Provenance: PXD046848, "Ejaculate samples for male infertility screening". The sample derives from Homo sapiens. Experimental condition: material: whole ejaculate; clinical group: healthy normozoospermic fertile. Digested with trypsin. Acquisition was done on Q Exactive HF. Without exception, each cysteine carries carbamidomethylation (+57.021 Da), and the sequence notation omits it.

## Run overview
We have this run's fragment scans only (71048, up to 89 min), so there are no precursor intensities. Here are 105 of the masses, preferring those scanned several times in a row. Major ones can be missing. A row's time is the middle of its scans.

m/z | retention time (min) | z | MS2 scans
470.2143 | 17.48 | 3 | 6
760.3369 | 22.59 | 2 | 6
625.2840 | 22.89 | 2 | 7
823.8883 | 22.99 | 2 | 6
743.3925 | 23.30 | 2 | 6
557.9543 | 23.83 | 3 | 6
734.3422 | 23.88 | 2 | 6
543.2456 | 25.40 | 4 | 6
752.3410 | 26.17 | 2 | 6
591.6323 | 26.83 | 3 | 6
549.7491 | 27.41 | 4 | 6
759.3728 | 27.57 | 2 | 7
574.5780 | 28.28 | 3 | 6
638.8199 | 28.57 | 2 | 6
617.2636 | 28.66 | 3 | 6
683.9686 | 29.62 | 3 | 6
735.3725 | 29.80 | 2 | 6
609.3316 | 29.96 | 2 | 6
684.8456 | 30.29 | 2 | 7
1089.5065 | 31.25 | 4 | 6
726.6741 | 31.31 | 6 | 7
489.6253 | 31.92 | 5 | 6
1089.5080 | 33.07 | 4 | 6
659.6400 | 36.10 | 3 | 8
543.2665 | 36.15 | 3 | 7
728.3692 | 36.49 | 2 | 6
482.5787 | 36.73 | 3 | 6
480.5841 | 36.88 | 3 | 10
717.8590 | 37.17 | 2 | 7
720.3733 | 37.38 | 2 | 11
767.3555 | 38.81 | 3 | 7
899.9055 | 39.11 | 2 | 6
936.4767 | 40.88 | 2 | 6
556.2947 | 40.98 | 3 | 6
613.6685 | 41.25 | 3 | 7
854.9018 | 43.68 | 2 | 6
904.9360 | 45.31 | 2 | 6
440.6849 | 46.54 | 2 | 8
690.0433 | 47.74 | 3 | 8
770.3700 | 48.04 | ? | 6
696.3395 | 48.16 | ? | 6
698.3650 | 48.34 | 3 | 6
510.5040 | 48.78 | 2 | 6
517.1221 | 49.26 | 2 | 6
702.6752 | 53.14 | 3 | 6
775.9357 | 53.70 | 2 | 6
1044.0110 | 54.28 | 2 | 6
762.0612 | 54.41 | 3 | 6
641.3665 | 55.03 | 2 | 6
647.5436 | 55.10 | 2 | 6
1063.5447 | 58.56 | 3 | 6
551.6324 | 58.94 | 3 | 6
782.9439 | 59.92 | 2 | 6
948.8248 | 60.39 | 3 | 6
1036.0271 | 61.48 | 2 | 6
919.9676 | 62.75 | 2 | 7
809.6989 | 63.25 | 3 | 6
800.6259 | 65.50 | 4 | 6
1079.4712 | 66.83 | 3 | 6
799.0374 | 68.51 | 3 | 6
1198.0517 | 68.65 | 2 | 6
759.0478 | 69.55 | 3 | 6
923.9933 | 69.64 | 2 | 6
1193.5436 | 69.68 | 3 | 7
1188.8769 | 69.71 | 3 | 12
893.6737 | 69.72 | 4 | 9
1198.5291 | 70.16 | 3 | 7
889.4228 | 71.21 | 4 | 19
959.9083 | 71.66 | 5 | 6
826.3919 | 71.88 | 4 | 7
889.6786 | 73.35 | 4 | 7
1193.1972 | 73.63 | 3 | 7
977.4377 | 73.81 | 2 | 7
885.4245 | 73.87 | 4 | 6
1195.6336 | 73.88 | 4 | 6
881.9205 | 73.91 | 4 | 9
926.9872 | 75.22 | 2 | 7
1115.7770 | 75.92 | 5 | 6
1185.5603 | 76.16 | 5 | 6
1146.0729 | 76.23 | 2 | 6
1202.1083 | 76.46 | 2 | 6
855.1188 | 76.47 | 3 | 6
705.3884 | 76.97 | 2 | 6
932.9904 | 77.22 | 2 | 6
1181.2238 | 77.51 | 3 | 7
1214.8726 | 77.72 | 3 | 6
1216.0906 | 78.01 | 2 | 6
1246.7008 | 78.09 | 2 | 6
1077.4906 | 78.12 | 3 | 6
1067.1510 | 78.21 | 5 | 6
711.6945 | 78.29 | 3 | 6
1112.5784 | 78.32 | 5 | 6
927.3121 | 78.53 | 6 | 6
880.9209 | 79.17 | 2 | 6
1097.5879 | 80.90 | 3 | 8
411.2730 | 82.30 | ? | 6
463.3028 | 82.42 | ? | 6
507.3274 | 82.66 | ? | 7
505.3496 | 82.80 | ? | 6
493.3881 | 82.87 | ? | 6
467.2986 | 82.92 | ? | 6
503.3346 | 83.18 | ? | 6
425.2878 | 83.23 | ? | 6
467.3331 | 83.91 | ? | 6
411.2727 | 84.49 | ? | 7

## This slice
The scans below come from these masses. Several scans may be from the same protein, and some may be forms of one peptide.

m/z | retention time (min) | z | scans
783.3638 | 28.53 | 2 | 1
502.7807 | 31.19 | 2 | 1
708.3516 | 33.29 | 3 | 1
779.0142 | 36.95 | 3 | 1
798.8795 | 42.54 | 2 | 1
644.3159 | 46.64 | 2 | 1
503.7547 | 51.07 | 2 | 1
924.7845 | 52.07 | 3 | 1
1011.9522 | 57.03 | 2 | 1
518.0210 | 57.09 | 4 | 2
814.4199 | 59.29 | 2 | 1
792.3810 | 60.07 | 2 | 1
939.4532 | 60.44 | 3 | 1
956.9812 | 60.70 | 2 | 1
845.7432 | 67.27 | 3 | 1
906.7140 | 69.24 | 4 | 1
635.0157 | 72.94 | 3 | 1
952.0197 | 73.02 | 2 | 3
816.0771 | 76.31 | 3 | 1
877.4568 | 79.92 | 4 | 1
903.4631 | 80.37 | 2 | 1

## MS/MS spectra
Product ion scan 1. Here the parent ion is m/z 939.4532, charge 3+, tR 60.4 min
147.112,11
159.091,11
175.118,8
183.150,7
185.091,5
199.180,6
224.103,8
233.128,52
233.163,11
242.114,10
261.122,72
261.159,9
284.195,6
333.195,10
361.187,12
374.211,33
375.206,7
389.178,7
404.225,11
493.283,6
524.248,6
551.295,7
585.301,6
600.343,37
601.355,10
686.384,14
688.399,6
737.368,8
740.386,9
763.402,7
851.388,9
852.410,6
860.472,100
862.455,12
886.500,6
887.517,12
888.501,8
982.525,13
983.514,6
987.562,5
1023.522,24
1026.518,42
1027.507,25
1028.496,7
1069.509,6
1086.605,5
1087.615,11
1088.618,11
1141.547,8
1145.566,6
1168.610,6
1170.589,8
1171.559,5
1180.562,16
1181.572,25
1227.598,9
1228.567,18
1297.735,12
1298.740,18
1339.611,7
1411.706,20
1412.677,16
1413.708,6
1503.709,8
Annotated peaks: y1 = 175.118 | y3 = 404.225 | y5 = 600.343 | y6 = 763.402 | y7 = 860.472 | y8 = 1023.522 | y9 = 1170.589 | y10 = 1227.598 | y12 = 1411.706 | b7 = 740.386 | b9 = 982.525 | b10 = 1145.566 | a2 = 199.180 | int(PSG-H2O) = 224.103 | int(PSG) = 242.114 | int(PSGF) = 389.178 | int(PYPVQ) = 585.301
Peptide candidates:
1. LLQEGQALEYVCPSGFYPYPVQTR selected as M+1: 0.30
Source protein: Complement factor B (CFB, P00751), if the peptide is right

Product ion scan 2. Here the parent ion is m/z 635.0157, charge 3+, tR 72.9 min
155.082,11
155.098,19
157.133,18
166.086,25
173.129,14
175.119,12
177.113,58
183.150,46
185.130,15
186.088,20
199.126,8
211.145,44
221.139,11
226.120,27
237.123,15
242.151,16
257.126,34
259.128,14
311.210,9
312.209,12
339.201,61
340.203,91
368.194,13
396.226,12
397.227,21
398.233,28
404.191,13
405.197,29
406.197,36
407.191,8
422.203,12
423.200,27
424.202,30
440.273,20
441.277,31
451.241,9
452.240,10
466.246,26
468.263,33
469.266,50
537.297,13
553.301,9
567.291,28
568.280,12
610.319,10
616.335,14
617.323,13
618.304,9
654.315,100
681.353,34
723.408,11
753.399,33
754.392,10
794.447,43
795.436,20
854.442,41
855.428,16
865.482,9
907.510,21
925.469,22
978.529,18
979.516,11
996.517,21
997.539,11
Annotated peaks: y1 = 175.119 | y4 = 466.246 | y5 = 567.291 | y6 = 654.315 | y7 = 753.399 | y8 = 854.442 | y9 = 925.469 | y10 = 996.517 | b2 = 185.130 | b3 = 242.151 | b4 = 339.201 | b8 = 681.353 | b9 = 794.447 | b10 = 907.510 | y7-H2O++ = 368.194 | a2 = 157.133 | a4 = 311.210 | int(AGP) = 226.120 | int(PAAAEL) = 553.301
Peptide candidates:
1. LAGPAAAELLAATVSTGFSR: 0.99
Source protein: Protein MENT (MENT, Q9BUN1)

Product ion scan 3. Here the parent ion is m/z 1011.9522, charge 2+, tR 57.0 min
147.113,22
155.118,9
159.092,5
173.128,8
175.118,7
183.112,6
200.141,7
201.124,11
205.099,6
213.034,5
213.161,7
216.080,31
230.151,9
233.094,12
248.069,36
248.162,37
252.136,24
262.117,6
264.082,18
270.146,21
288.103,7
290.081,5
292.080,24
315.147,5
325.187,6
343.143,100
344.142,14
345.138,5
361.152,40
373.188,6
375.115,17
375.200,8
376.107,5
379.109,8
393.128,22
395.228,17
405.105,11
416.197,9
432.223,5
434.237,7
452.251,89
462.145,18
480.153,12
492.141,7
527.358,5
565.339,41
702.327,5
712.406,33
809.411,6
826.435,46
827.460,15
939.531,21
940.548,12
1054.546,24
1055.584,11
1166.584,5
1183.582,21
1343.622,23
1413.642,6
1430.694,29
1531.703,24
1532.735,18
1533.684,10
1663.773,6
Annotated peaks: y1 = 147.113 | y2 = 248.162 | y3 = 395.228 | y4 = 452.251 | y5 = 565.339 | y6 = 712.406 | y7 = 826.435 | y8 = 939.531 | y9 = 1054.546 | y10 = 1183.582 | y11 = 1343.622 | y13 = 1531.703 | b2 = 201.124 | b3 = 361.152 | y2-H2O = 230.151 | y4-H2O = 434.237 | y7-NH3 = 809.411 | y10-NH3 = 1166.584 | y12-NH3 = 1413.642 | b2-H2O = 183.112 | b3-H2O = 343.143 | a2 = 173.128 | int(MT-CO) = 205.099 | int(MT) = 233.094 | int(SC) = 248.069 | int(NF) = 262.117 | int(CM-CO) = 264.082 | int(CE) = 290.081 | int(CM) = 292.080 | int(CMT-H2O) = 375.115 | int(INF) = 375.200 | int(SCM) = 379.109 | int(CMT) = 393.128 | int(CED) = 405.105 | int(NFLG) = 432.223 | int(SCED) = 492.141
Peptide candidates:
1. LSCMTSCEDINFLGFTK: 0.99
Source protein: Prostate and testis expressed protein 2 (PATE2, Q6UY27)

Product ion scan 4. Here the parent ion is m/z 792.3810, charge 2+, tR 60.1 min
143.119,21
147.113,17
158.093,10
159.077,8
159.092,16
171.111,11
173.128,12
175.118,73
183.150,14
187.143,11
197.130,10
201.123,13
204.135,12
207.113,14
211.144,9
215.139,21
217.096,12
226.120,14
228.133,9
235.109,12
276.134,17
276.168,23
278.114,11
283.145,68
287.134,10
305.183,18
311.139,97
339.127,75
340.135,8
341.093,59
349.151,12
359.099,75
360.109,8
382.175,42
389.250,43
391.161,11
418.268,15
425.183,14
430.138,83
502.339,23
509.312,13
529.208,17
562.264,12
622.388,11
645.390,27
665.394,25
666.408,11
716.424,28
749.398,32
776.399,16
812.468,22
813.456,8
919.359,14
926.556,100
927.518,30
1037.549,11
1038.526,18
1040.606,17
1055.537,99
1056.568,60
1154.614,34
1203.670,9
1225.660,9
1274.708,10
Annotated peaks: y1 = 175.118 | y2 = 276.168 | y3 = 389.250 | y4 = 502.339 | y5 = 665.394 | y6 = 812.468 | y8 = 1055.537 | y9 = 1154.614 | y10 = 1225.660 | b3 = 359.099 | b4 = 430.138 | b5 = 529.208 | b8 = 919.359 | y1-NH3 = 158.093 | y8-H2O = 1037.549 | y8-NH3 = 1038.526 | b3-H2O = 341.093 | int(ENF) = 391.161 | int(NFY) = 425.183
Peptide candidates:
1. [Gln->pyro-Glu]-QSCAVENFYILTR: 0.99
Source protein: Prostate and testis expressed protein 2 (PATE2, Q6UY27)
Likely interfering peptide: FYAYNPLAGGLLTGK/2 at m/z 792.92, with y1 = 147.113 | y2 = 204.135 | y3 = 305.183 | b2 = 311.139 | b3 = 382.175 | y4 = 418.268 | y7 = 645.390 | y8 = 716.424 | y11 = 1040.606 | y12 = 1203.670 | y13 = 1274.708

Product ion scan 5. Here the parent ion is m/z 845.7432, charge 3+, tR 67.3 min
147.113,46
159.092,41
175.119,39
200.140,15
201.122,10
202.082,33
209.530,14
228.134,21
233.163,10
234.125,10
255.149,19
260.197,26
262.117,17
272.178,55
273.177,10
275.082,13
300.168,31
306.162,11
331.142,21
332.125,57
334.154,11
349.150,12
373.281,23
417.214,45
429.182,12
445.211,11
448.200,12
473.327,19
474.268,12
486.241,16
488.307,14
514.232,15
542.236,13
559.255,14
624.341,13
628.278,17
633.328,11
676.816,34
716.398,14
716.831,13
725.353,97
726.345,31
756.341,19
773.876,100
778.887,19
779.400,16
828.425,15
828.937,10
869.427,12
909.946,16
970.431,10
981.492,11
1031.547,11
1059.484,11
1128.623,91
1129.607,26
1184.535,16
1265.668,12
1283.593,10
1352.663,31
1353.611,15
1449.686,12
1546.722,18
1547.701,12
Annotated peaks: y1 = 175.119 | y4 = 474.268 | y6 = 716.398 | y8 = 981.492 | y11 = 1352.663 | y11++ = 676.816 | y12 = 1449.686 | y12++ = 725.353 | y13 = 1546.722 | y13++ = 773.876 | b2 = 300.168 | b3 = 486.241 | b4 = 633.328 | y12-NH3++ = 716.831 | a2 = 272.178 | int(WFN) = 448.200 | immonium W = 159.092
Peptide candidates:
1. WIWFNLEPPPNCQHLEALDR: 0.99
Source protein: 3-galactosyl-N-acetylglucosaminide 4-alpha-L-fucosyltransferase FUT3 (FUT3, P21217)

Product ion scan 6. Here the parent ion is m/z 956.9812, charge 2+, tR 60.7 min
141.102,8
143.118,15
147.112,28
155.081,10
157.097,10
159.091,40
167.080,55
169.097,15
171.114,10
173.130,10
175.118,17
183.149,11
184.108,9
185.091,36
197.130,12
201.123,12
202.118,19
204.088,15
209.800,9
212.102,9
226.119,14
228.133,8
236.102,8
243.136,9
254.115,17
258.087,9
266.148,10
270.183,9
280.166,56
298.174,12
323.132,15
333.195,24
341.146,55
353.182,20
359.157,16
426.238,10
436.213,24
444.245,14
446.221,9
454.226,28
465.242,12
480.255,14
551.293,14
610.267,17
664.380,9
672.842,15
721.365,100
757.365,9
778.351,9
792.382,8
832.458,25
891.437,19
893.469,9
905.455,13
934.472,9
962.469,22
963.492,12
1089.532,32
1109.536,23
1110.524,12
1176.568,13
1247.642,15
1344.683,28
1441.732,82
Annotated peaks: y1 = 147.112 | y2 = 333.195 | y3 = 480.255 | y4 = 551.293 | y5 = 664.380 | y7 = 832.458 | y10 = 1176.568 | y11 = 1247.642 | y12 = 1344.683 | y12++ = 672.842 | y13 = 1441.732 | y13++ = 721.365 | b4 = 359.157 | b3-H2O = 254.115 | b4-H2O = 341.146 | b5-H2O = 454.226 | int(PA-CO) = 141.102 | int(SP-CO) = 157.097 | int(SP-H2O) = 167.080 | int(PA) = 169.097 | int(SL-CO) = 173.130 | int(SP) = 185.091 | int(SL) = 201.123 | int(PPA) = 266.148 | int(PSL-H2O) = 280.166 | int(PSL) = 298.174 | int(PPAS) = 353.182 | int(PPASPC) = 610.267 | immonium W = 159.091
Peptide candidates:
1. SSPSLPPASPCPALAFWK: 0.98
Source protein: Protein MENT (MENT, Q9BUN1)

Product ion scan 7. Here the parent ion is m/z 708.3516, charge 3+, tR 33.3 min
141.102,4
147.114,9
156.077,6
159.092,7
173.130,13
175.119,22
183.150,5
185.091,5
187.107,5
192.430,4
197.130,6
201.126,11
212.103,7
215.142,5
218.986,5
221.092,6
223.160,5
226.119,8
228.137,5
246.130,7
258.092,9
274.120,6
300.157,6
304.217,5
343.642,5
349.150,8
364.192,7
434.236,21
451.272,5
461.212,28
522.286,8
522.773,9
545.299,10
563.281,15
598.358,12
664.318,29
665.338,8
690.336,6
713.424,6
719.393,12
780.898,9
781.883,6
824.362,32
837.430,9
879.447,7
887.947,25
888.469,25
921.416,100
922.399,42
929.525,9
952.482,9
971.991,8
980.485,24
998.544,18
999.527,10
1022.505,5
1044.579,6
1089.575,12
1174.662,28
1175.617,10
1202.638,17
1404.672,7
Annotated peaks: y1 = 175.119 | y4 = 434.236 | y6 = 664.318 | y7 = 824.362 | y8 = 921.416 | y8++ = 461.212 | y12 = 1404.672 | y14++ = 837.430 | y15++ = 887.947 | y17++ = 980.485 | b2 = 221.092 | b3 = 349.150 | b5 = 563.281 | b6 = 719.393 | b8 = 929.525 | b10 = 1202.638 | b13++ = 780.898 | y15-NH3++ = 879.447 | y17-NH3++ = 971.991 | int(PC) = 258.092 | int(IC) = 274.120
Peptide candidates:
1. YGQTIRPICLPCTEGTTR: 0.99
Source protein: Complement factor B (CFB, P00751)

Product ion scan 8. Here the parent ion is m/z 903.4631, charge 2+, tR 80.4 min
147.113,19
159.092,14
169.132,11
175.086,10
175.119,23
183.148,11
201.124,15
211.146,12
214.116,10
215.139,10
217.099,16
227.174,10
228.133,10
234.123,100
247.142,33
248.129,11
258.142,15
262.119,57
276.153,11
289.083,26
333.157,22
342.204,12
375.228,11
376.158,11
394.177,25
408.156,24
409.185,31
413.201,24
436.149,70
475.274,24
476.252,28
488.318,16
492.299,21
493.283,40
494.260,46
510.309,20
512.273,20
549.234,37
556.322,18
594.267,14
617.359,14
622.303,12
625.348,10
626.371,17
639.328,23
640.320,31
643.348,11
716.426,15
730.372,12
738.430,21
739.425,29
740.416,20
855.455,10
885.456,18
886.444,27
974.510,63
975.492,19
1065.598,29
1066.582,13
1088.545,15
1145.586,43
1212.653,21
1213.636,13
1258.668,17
Annotated peaks: y1 = 147.113 | y2 = 276.153 | y3 = 375.228 | y5 = 617.359 | y6 = 716.426 | y9 = 1065.598 | y10 = 1212.653 | b2 = 262.119 | b3 = 409.185 | b5 = 594.267 | y2-H2O = 258.142 | a2 = 234.123 | int(FNA) = 333.157 | int(VEL) = 342.204
Peptide candidates:
1. NFFNAFYSVVELVEK: 0.99
Source protein: Ubiquitin thioesterase OTUB2 (OTUB2, Q96DC9)

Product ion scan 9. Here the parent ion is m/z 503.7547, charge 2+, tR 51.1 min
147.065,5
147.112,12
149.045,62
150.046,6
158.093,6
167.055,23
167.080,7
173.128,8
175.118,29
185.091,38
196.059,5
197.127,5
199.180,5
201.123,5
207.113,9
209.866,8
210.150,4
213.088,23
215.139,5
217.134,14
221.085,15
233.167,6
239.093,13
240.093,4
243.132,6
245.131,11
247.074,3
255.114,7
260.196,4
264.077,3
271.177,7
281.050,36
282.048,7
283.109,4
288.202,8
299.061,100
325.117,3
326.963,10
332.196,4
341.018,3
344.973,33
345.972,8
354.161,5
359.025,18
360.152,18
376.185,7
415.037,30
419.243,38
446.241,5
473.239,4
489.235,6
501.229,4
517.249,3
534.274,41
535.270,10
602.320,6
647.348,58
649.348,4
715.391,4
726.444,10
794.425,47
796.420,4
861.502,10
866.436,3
Annotated peaks: y1 = 175.118 | y2 = 288.202 | y3 = 419.243 | y4 = 534.274 | y5 = 647.348 | y6 = 794.425 | y7++ = 446.241 | b2 = 213.088 | b3 = 360.152 | b4 = 473.239 | y1-NH3 = 158.093 | y2-NH3 = 271.177 | y4-NH3 = 517.249 | a2 = 185.091 | int(FLD) = 376.185
Peptide candidates:
1. DPFLDMIR: 0.99
Source protein: Protein WFDC9 (WFDC9, Q8NEX5)

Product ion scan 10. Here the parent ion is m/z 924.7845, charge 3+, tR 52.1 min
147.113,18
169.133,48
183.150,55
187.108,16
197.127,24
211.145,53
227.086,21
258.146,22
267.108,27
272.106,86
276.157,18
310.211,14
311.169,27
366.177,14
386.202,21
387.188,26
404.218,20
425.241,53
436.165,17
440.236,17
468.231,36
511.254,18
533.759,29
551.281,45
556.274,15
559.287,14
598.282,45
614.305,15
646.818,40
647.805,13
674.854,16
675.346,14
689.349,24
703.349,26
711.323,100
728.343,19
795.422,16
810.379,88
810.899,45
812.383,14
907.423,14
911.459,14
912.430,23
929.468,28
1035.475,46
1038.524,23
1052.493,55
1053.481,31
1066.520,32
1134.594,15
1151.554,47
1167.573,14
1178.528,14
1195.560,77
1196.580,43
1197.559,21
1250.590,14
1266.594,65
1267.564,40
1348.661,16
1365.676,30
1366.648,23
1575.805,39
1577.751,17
Annotated peaks: y1 = 147.113 | y2 = 276.157 | y13++ = 689.349 | y22++ = 1167.573 | b2 = 211.145 | y2-H2O = 258.146 | y16-NH3++ = 810.379 | a2 = 183.150
Peptide candidates:
1. IPNNTRTPEISGDLADASQTSTLNEK: 0.20
2. VNEYRFAWVEADGVNCIMGVLSNK selected as M+1: 0.10
Another sequence also explains some of the peaks.

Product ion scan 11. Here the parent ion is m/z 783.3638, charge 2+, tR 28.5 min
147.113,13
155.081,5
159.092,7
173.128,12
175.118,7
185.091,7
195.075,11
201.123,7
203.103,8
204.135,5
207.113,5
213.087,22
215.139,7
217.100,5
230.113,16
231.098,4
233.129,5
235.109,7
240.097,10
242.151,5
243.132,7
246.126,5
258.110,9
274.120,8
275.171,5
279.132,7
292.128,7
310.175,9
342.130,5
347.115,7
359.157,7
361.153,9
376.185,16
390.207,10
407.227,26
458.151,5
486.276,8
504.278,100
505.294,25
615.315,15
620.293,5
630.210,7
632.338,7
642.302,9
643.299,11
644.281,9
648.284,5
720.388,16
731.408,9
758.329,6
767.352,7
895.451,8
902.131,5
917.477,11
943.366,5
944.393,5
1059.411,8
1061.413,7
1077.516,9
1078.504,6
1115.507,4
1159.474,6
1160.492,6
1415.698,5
Annotated peaks: y1 = 147.113 | y2 = 310.175 | y3 = 407.227 | y4 = 504.278 | y5 = 632.338 | y6 = 731.408 | y7 = 917.477 | y8 = 1077.516 | b2 = 231.098 | y3-NH3 = 390.207 | y5-NH3 = 615.315 | b2-H2O = 213.087 | b3-H2O = 342.130 | b5-H2O = 630.210 | a2 = 203.103 | int(EQ-CO) = 230.113 | int(EQ-H2O) = 240.097 | int(EQ) = 258.110 | int(CW) = 347.115 | int(TEQ) = 359.157 | immonium W = 159.092
Peptide candidates:
1. ETEQCWVQPPYK selected as M+1: 0.99
Source protein: Protein WFDC9 (WFDC9, Q8NEX5)

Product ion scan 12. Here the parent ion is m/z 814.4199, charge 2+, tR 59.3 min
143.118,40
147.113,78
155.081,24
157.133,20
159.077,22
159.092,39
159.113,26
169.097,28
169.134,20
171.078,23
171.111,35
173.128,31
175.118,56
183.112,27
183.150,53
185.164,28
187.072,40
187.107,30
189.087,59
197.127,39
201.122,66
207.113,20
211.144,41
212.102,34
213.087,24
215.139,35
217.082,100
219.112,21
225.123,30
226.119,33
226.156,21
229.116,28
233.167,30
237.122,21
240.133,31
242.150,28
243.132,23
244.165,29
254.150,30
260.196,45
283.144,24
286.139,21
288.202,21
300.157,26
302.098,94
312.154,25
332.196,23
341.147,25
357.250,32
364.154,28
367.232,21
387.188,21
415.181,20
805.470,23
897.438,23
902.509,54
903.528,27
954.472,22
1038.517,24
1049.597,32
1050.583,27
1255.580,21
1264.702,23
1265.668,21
Annotated peaks: y1 = 147.113 | y2 = 260.196 | b2 = 187.072 | b3 = 302.098 | b4 = 415.181 | a2 = 159.077 | a4 = 387.188
Peptide candidates:
1. GEDLFQEAHEVILK: 0.50
2. PGGERESTQRLGGQR: 0.10
Another sequence also explains some of the peaks.
Source protein: Glutathione S-transferase theta-1 (GSTT1, P30711), if the peptide is right

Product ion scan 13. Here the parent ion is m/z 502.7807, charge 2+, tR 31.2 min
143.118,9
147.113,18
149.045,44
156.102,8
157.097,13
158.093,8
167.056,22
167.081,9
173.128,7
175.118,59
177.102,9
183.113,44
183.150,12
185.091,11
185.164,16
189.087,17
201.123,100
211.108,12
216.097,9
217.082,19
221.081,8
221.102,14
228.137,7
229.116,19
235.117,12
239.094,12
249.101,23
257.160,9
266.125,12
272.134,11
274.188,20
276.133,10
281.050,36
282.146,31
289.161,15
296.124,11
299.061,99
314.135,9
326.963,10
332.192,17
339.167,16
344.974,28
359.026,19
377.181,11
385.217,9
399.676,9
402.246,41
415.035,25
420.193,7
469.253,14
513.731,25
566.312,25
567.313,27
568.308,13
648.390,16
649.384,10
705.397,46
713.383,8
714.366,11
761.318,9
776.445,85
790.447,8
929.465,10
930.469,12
Annotated peaks: y1 = 175.118 | y2 = 289.161 | y3 = 402.246 | y5 = 648.390 | y6 = 705.397 | y7 = 776.445 | b2 = 229.116 | y1-NH3 = 158.093 | y2-NH3 = 272.134 | y3-NH3 = 385.217 | b2-H2O = 211.108 | b3-H2O = 282.146 | b4-H2O = 339.167 | a2 = 201.123 | int(AGF) = 276.133
Peptide candidates:
1. EVAGFVLNR: 0.99
Source protein: Lambda-crystallin homolog (CRYL1, Q9Y2S2)

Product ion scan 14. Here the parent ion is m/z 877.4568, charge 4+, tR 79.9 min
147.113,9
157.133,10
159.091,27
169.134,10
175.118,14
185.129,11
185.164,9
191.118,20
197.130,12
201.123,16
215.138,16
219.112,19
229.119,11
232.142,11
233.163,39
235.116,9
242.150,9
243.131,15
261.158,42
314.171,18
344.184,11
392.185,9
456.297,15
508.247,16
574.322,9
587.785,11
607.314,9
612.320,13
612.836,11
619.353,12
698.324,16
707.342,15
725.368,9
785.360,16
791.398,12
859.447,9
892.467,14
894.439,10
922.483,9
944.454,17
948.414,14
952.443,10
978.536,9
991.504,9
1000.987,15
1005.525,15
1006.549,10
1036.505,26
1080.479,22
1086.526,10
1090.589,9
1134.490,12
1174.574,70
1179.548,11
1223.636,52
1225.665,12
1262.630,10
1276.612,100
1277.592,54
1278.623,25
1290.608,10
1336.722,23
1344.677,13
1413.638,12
Annotated peaks: y1 = 175.118 | y2 = 232.142 | y4 = 508.247 | y5 = 607.314 | y8 = 952.443 | y10 = 1080.479 | y11 = 1179.548 | y12 = 1276.612 | y13++ = 707.342 | y17++ = 944.454 | y18++ = 1000.987 | y19++ = 1036.505 | b2 = 219.112 | b12 = 1223.636 | b12++ = 612.320 | b13 = 1336.722 | y13-H2O++ = 698.324 | b11-H2O = 1090.589 | a2 = 191.118 | int(PHISLA) = 619.353
Peptide candidates:
1. AFLTGPHISLADLVAITELMHPVGAGCQVFEGR: 0.90
Source protein: Glutathione S-transferase theta-1 (GSTT1, P30711)

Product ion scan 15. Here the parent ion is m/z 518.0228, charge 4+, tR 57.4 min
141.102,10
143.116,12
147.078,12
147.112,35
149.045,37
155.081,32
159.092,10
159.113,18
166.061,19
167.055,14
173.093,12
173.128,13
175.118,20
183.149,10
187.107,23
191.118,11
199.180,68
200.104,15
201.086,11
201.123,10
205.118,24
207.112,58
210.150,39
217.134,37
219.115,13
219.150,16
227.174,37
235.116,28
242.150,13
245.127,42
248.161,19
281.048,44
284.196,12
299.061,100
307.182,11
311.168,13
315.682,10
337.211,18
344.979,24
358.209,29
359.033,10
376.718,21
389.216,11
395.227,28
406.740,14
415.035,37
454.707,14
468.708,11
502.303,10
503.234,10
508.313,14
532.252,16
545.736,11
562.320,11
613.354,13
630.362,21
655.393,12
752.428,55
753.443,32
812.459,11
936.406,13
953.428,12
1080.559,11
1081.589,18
Annotated peaks: nothing assigned
Peptide candidates: no reliable match

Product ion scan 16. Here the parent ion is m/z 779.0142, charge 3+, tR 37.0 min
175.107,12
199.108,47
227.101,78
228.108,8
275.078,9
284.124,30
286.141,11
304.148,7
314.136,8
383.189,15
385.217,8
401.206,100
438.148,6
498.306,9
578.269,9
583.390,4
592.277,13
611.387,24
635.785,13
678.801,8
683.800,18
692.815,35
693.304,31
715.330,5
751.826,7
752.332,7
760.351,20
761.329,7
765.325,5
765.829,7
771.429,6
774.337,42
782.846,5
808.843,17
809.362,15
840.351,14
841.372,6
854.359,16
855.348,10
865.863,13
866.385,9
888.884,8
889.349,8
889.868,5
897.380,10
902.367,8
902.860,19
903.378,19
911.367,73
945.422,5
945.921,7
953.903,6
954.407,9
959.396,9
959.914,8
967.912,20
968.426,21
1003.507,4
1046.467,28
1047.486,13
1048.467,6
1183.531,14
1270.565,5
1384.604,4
Annotated peaks: y2 = 175.107 | y3 = 304.148 | y4 = 401.206 | b3 = 385.217 | b4 = 498.306 | b5 = 611.387 | b6 = 771.429 | b8 = 1046.467 | b9 = 1183.531 | b9++ = 592.277 | b10 = 1270.565 | b10++ = 635.785 | b11 = 1384.604 | b11++ = 692.815 | b12++ = 774.337 | b13++ = 854.359 | b14++ = 911.367 | b15++ = 967.912 | y3-H2O = 286.141 | y4-H2O = 383.189 | b11-H2O++ = 683.800 | b12-H2O++ = 765.325 | b12-NH3++ = 765.829 | b14-H2O++ = 902.367 | b14-NH3++ = 902.860 | b15-NH3++ = 959.396 | a5 = 583.390 | int(PE-CO) = 199.108 | int(PE) = 227.101 | int(CN) = 275.078 | int(PEG) = 284.124
Peptide candidates:
1. RVELICCDHSNYCNLPEGV: 0.99
Source protein: Prostate and testis expressed protein 2 (PATE2, Q6UY27)

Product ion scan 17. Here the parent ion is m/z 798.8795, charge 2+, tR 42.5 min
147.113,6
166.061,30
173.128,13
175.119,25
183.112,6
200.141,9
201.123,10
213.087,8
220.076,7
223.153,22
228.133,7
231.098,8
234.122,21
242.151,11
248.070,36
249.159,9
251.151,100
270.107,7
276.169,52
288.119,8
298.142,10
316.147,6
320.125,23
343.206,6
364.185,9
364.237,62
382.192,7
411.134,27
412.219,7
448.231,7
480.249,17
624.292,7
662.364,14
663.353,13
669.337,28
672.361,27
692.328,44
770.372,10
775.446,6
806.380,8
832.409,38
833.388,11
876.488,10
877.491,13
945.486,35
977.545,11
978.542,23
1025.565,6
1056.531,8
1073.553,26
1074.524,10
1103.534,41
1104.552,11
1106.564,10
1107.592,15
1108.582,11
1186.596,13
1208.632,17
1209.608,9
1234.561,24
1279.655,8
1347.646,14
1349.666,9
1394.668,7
Annotated peaks: y1 = 175.119 | y2 = 276.169 | y6 = 672.361 | y7 = 832.409 | y8 = 945.486 | y9 = 1073.553 | y11 = 1349.666 | b2 = 248.070 | b3 = 411.134 | y9-NH3 = 1056.531 | a2 = 220.076
Peptide candidates:
1. SCYLQLCPALDTR: 0.99
Source protein: Golgi-associated RAB2 interactor protein 4 (GARIN4, Q8IYT1)
Likely interfering peptide: IHIMPSLNPDGFEK/2 at m/z 799.41, with y1 = 147.113 | b2 = 251.151 | b3 = 364.237 | y4 = 480.249 | y6 = 692.328 | y10 = 1103.534

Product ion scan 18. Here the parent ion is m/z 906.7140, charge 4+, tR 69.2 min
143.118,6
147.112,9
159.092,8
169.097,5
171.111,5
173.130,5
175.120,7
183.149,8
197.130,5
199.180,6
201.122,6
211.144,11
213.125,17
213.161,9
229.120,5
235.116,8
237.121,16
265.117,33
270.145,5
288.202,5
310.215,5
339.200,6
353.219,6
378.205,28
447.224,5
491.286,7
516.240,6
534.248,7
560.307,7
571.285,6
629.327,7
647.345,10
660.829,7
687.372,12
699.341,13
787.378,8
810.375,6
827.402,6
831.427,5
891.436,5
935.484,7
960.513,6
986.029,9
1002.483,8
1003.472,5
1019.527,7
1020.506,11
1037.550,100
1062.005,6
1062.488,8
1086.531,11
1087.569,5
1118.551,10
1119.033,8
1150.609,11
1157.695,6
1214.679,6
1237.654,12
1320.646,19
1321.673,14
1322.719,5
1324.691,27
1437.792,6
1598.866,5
Annotated peaks: y1 = 175.120 | y10 = 1086.531 | y12 = 1320.646 | y12++ = 660.829 | y15++ = 831.427 | y18++ = 986.029 | b9 = 1020.506 | b14++ = 827.402 | b31+++ = 1150.609 | y4-NH3++ = 237.121 | b9-H2O = 1002.483 | b9-NH3 = 1003.472
Peptide candidates:
1. QCIVAHPVN[Deamidated]PPYYIPLVELVPHPETAPTTVDR: 0.45
2. Q[Deamidated]CIVAHPVNPPYYIPLVELVPHPETAPTTVDR: 0.10
The doubt is over which residue is modified.
Source protein: Lambda-crystallin homolog (CRYL1, Q9Y2S2), if the peptide is right

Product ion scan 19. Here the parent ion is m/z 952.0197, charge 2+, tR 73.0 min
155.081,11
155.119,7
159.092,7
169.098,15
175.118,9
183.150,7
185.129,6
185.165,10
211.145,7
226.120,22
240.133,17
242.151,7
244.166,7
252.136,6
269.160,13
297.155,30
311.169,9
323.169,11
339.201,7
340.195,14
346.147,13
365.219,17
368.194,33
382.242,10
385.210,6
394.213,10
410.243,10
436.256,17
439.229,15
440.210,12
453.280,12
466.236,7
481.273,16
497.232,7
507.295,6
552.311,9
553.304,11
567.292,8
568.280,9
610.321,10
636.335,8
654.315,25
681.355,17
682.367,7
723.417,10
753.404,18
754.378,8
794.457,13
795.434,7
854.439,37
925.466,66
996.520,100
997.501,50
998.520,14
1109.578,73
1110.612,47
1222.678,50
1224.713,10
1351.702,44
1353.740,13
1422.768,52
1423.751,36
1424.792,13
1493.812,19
Same neutral mass as scan 2, at another charge and at about the same time. Recurring here: that scan's b8, y1, y4, y5, y6, y8, y9 and y10.
Annotated peaks: y1 = 175.118 | y4 = 466.236 | y5 = 567.292 | y6 = 654.315 | y8 = 854.439 | y9 = 925.466 | y10 = 996.520 | y11 = 1109.578 | y12 = 1222.678 | y13 = 1351.702 | y14 = 1422.768 | y15 = 1493.812 | b2 = 185.129 | b3 = 242.151 | b4 = 339.201 | b5 = 410.243 | b6 = 481.273 | b7 = 552.311 | b8 = 681.355 | a5 = 382.242 | a6 = 453.280 | int(GP) = 155.081 | int(PA) = 169.098 | int(AGP) = 226.120 | int(PAA) = 240.133 | int(AGPA) = 297.155 | int(PAAA) = 311.169 | int(AAEL) = 385.210 | int(PAAAE) = 440.210
Peptide candidates:
1. LAGPAAAELLAATVSTGFSR: 0.99
Source protein: Protein MENT (MENT, Q9BUN1)

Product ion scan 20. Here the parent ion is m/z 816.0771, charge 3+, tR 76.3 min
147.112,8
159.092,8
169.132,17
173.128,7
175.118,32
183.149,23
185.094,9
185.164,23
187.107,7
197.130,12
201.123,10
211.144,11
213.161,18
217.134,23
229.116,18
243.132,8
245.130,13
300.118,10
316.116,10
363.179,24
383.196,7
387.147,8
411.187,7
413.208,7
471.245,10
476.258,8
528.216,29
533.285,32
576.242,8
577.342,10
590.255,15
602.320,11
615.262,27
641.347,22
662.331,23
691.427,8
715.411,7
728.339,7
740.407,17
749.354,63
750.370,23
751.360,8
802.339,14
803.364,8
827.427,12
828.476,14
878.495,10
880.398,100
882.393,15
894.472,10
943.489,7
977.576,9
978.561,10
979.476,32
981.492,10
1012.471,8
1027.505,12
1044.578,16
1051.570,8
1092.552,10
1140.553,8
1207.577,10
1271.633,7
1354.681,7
Annotated peaks: y1 = 175.118 | y3 = 363.179 | y4 = 476.258 | y5 = 533.285 | y6 = 662.331 | y7 = 749.354 | y8 = 880.398 | y9 = 979.476 | y10 = 1092.552 | y11 = 1207.577 | b2 = 213.161 | b4 = 471.245 | b6 = 641.347 | b7 = 740.407 | b13 = 1354.681 | a2 = 185.164 | int(VS) = 187.107 | int(VE-CO) = 201.123 | int(VE) = 229.116 | int(PSD) = 300.118 | int(SPSD) = 387.147
Peptide candidates:
1. LVEEGIVSPSDLDLVMSEGLGMR: 0.99
Source protein: Lambda-crystallin homolog (CRYL1, Q9Y2S2)

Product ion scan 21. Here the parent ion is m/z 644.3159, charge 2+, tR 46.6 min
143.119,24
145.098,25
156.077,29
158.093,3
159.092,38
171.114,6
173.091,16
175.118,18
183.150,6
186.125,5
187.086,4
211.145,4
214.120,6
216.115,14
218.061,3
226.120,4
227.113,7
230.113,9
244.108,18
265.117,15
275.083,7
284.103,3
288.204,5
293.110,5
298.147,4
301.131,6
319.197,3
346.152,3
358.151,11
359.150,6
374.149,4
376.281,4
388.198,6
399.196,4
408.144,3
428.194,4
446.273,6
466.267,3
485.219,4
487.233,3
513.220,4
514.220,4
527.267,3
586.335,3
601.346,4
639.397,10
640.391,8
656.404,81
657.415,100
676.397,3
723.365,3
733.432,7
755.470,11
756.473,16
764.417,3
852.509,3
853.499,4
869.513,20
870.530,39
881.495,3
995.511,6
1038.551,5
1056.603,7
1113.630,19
Annotated peaks: y3 = 319.197 | y4 = 466.267 | y6 = 676.397 | y7 = 733.432 | y9 = 995.511 | b2 = 293.110 | b3 = 408.144 | a2 = 265.117
Peptide candidates:
1. YEDFGPLFTAK: 0.90
Source protein: Plasma alpha-L-fucosidase (FUCA2, Q9BTY2)

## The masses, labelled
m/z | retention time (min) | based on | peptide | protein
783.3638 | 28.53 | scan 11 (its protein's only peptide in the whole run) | ETEQCWVQPPYK selected as M+1 | WFDC9 (rests on one peptide)
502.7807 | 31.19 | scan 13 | EVAGFVLNR | CRYL1
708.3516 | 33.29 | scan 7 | YGQTIRPICLPCTEGTTR | CFB
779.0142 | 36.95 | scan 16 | RVELICCDHSNYCNLPEGV | PATE2
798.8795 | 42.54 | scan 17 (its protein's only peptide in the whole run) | SCYLQLCPALDTR | GARIN4 (rests on one peptide)
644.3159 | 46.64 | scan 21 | YEDFGPLFTAK | FUCA2
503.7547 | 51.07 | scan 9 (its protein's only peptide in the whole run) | DPFLDMIR | WFDC9 (rests on one peptide)
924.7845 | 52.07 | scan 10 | IPNNTRTPEISGDLADASQTSTLNEK (only a guess) | -
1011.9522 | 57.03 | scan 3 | LSCMTSCEDINFLGFTK | PATE2
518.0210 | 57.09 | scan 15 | unassigned | -
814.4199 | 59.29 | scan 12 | GEDLFQEAHEVILK (uncertain) | GSTT1, if the peptide is right
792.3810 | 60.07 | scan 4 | [Gln->pyro-Glu]-QSCAVENFYILTR | PATE2
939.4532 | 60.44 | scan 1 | LLQEGQALEYVCPSGFYPYPVQTR selected as M+1 (only a guess) | CFB, if the peptide is right
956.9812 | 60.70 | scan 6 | SSPSLPPASPCPALAFWK | MENT
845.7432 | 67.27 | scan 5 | WIWFNLEPPPNCQHLEALDR | FUT3
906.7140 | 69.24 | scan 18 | QCIVAHPVN[Deamidated]PPYYIPLVELVPHPETAPTTVDR (only a guess) | CRYL1, if the peptide is right
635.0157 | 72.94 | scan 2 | LAGPAAAELLAATVSTGFSR | MENT
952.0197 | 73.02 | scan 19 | LAGPAAAELLAATVSTGFSR | MENT
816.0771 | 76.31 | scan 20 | LVEEGIVSPSDLDLVMSEGLGMR | CRYL1
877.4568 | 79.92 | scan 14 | AFLTGPHISLADLVAITELMHPVGAGCQVFEGR | GSTT1
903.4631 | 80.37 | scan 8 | NFFNAFYSVVELVEK | OTUB2

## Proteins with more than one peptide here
- Scans 2, 6 and 19: 2 peptides of Protein MENT (MENT, Q9BUN1). These scans cover residues 77-96 and 296-313 of its 341 residues.
- Scans 3, 4 and 16: 3 peptides of Prostate and testis expressed protein 2 (PATE2, Q6UY27). These scans cover residues 55-67 and 78-113 of its 113 residues.
- Scans 9 and 11: 2 peptides of Protein WFDC9 (WFDC9, Q8NEX5). These scans cover residues 29-48 of its 89 residues.
- Scans 13 and 20: 2 peptides of Lambda-crystallin homolog (CRYL1, Q9Y2S2). These scans cover residues 189-197 and 209-231 of its 319 residues. Scan 18 may belong here too.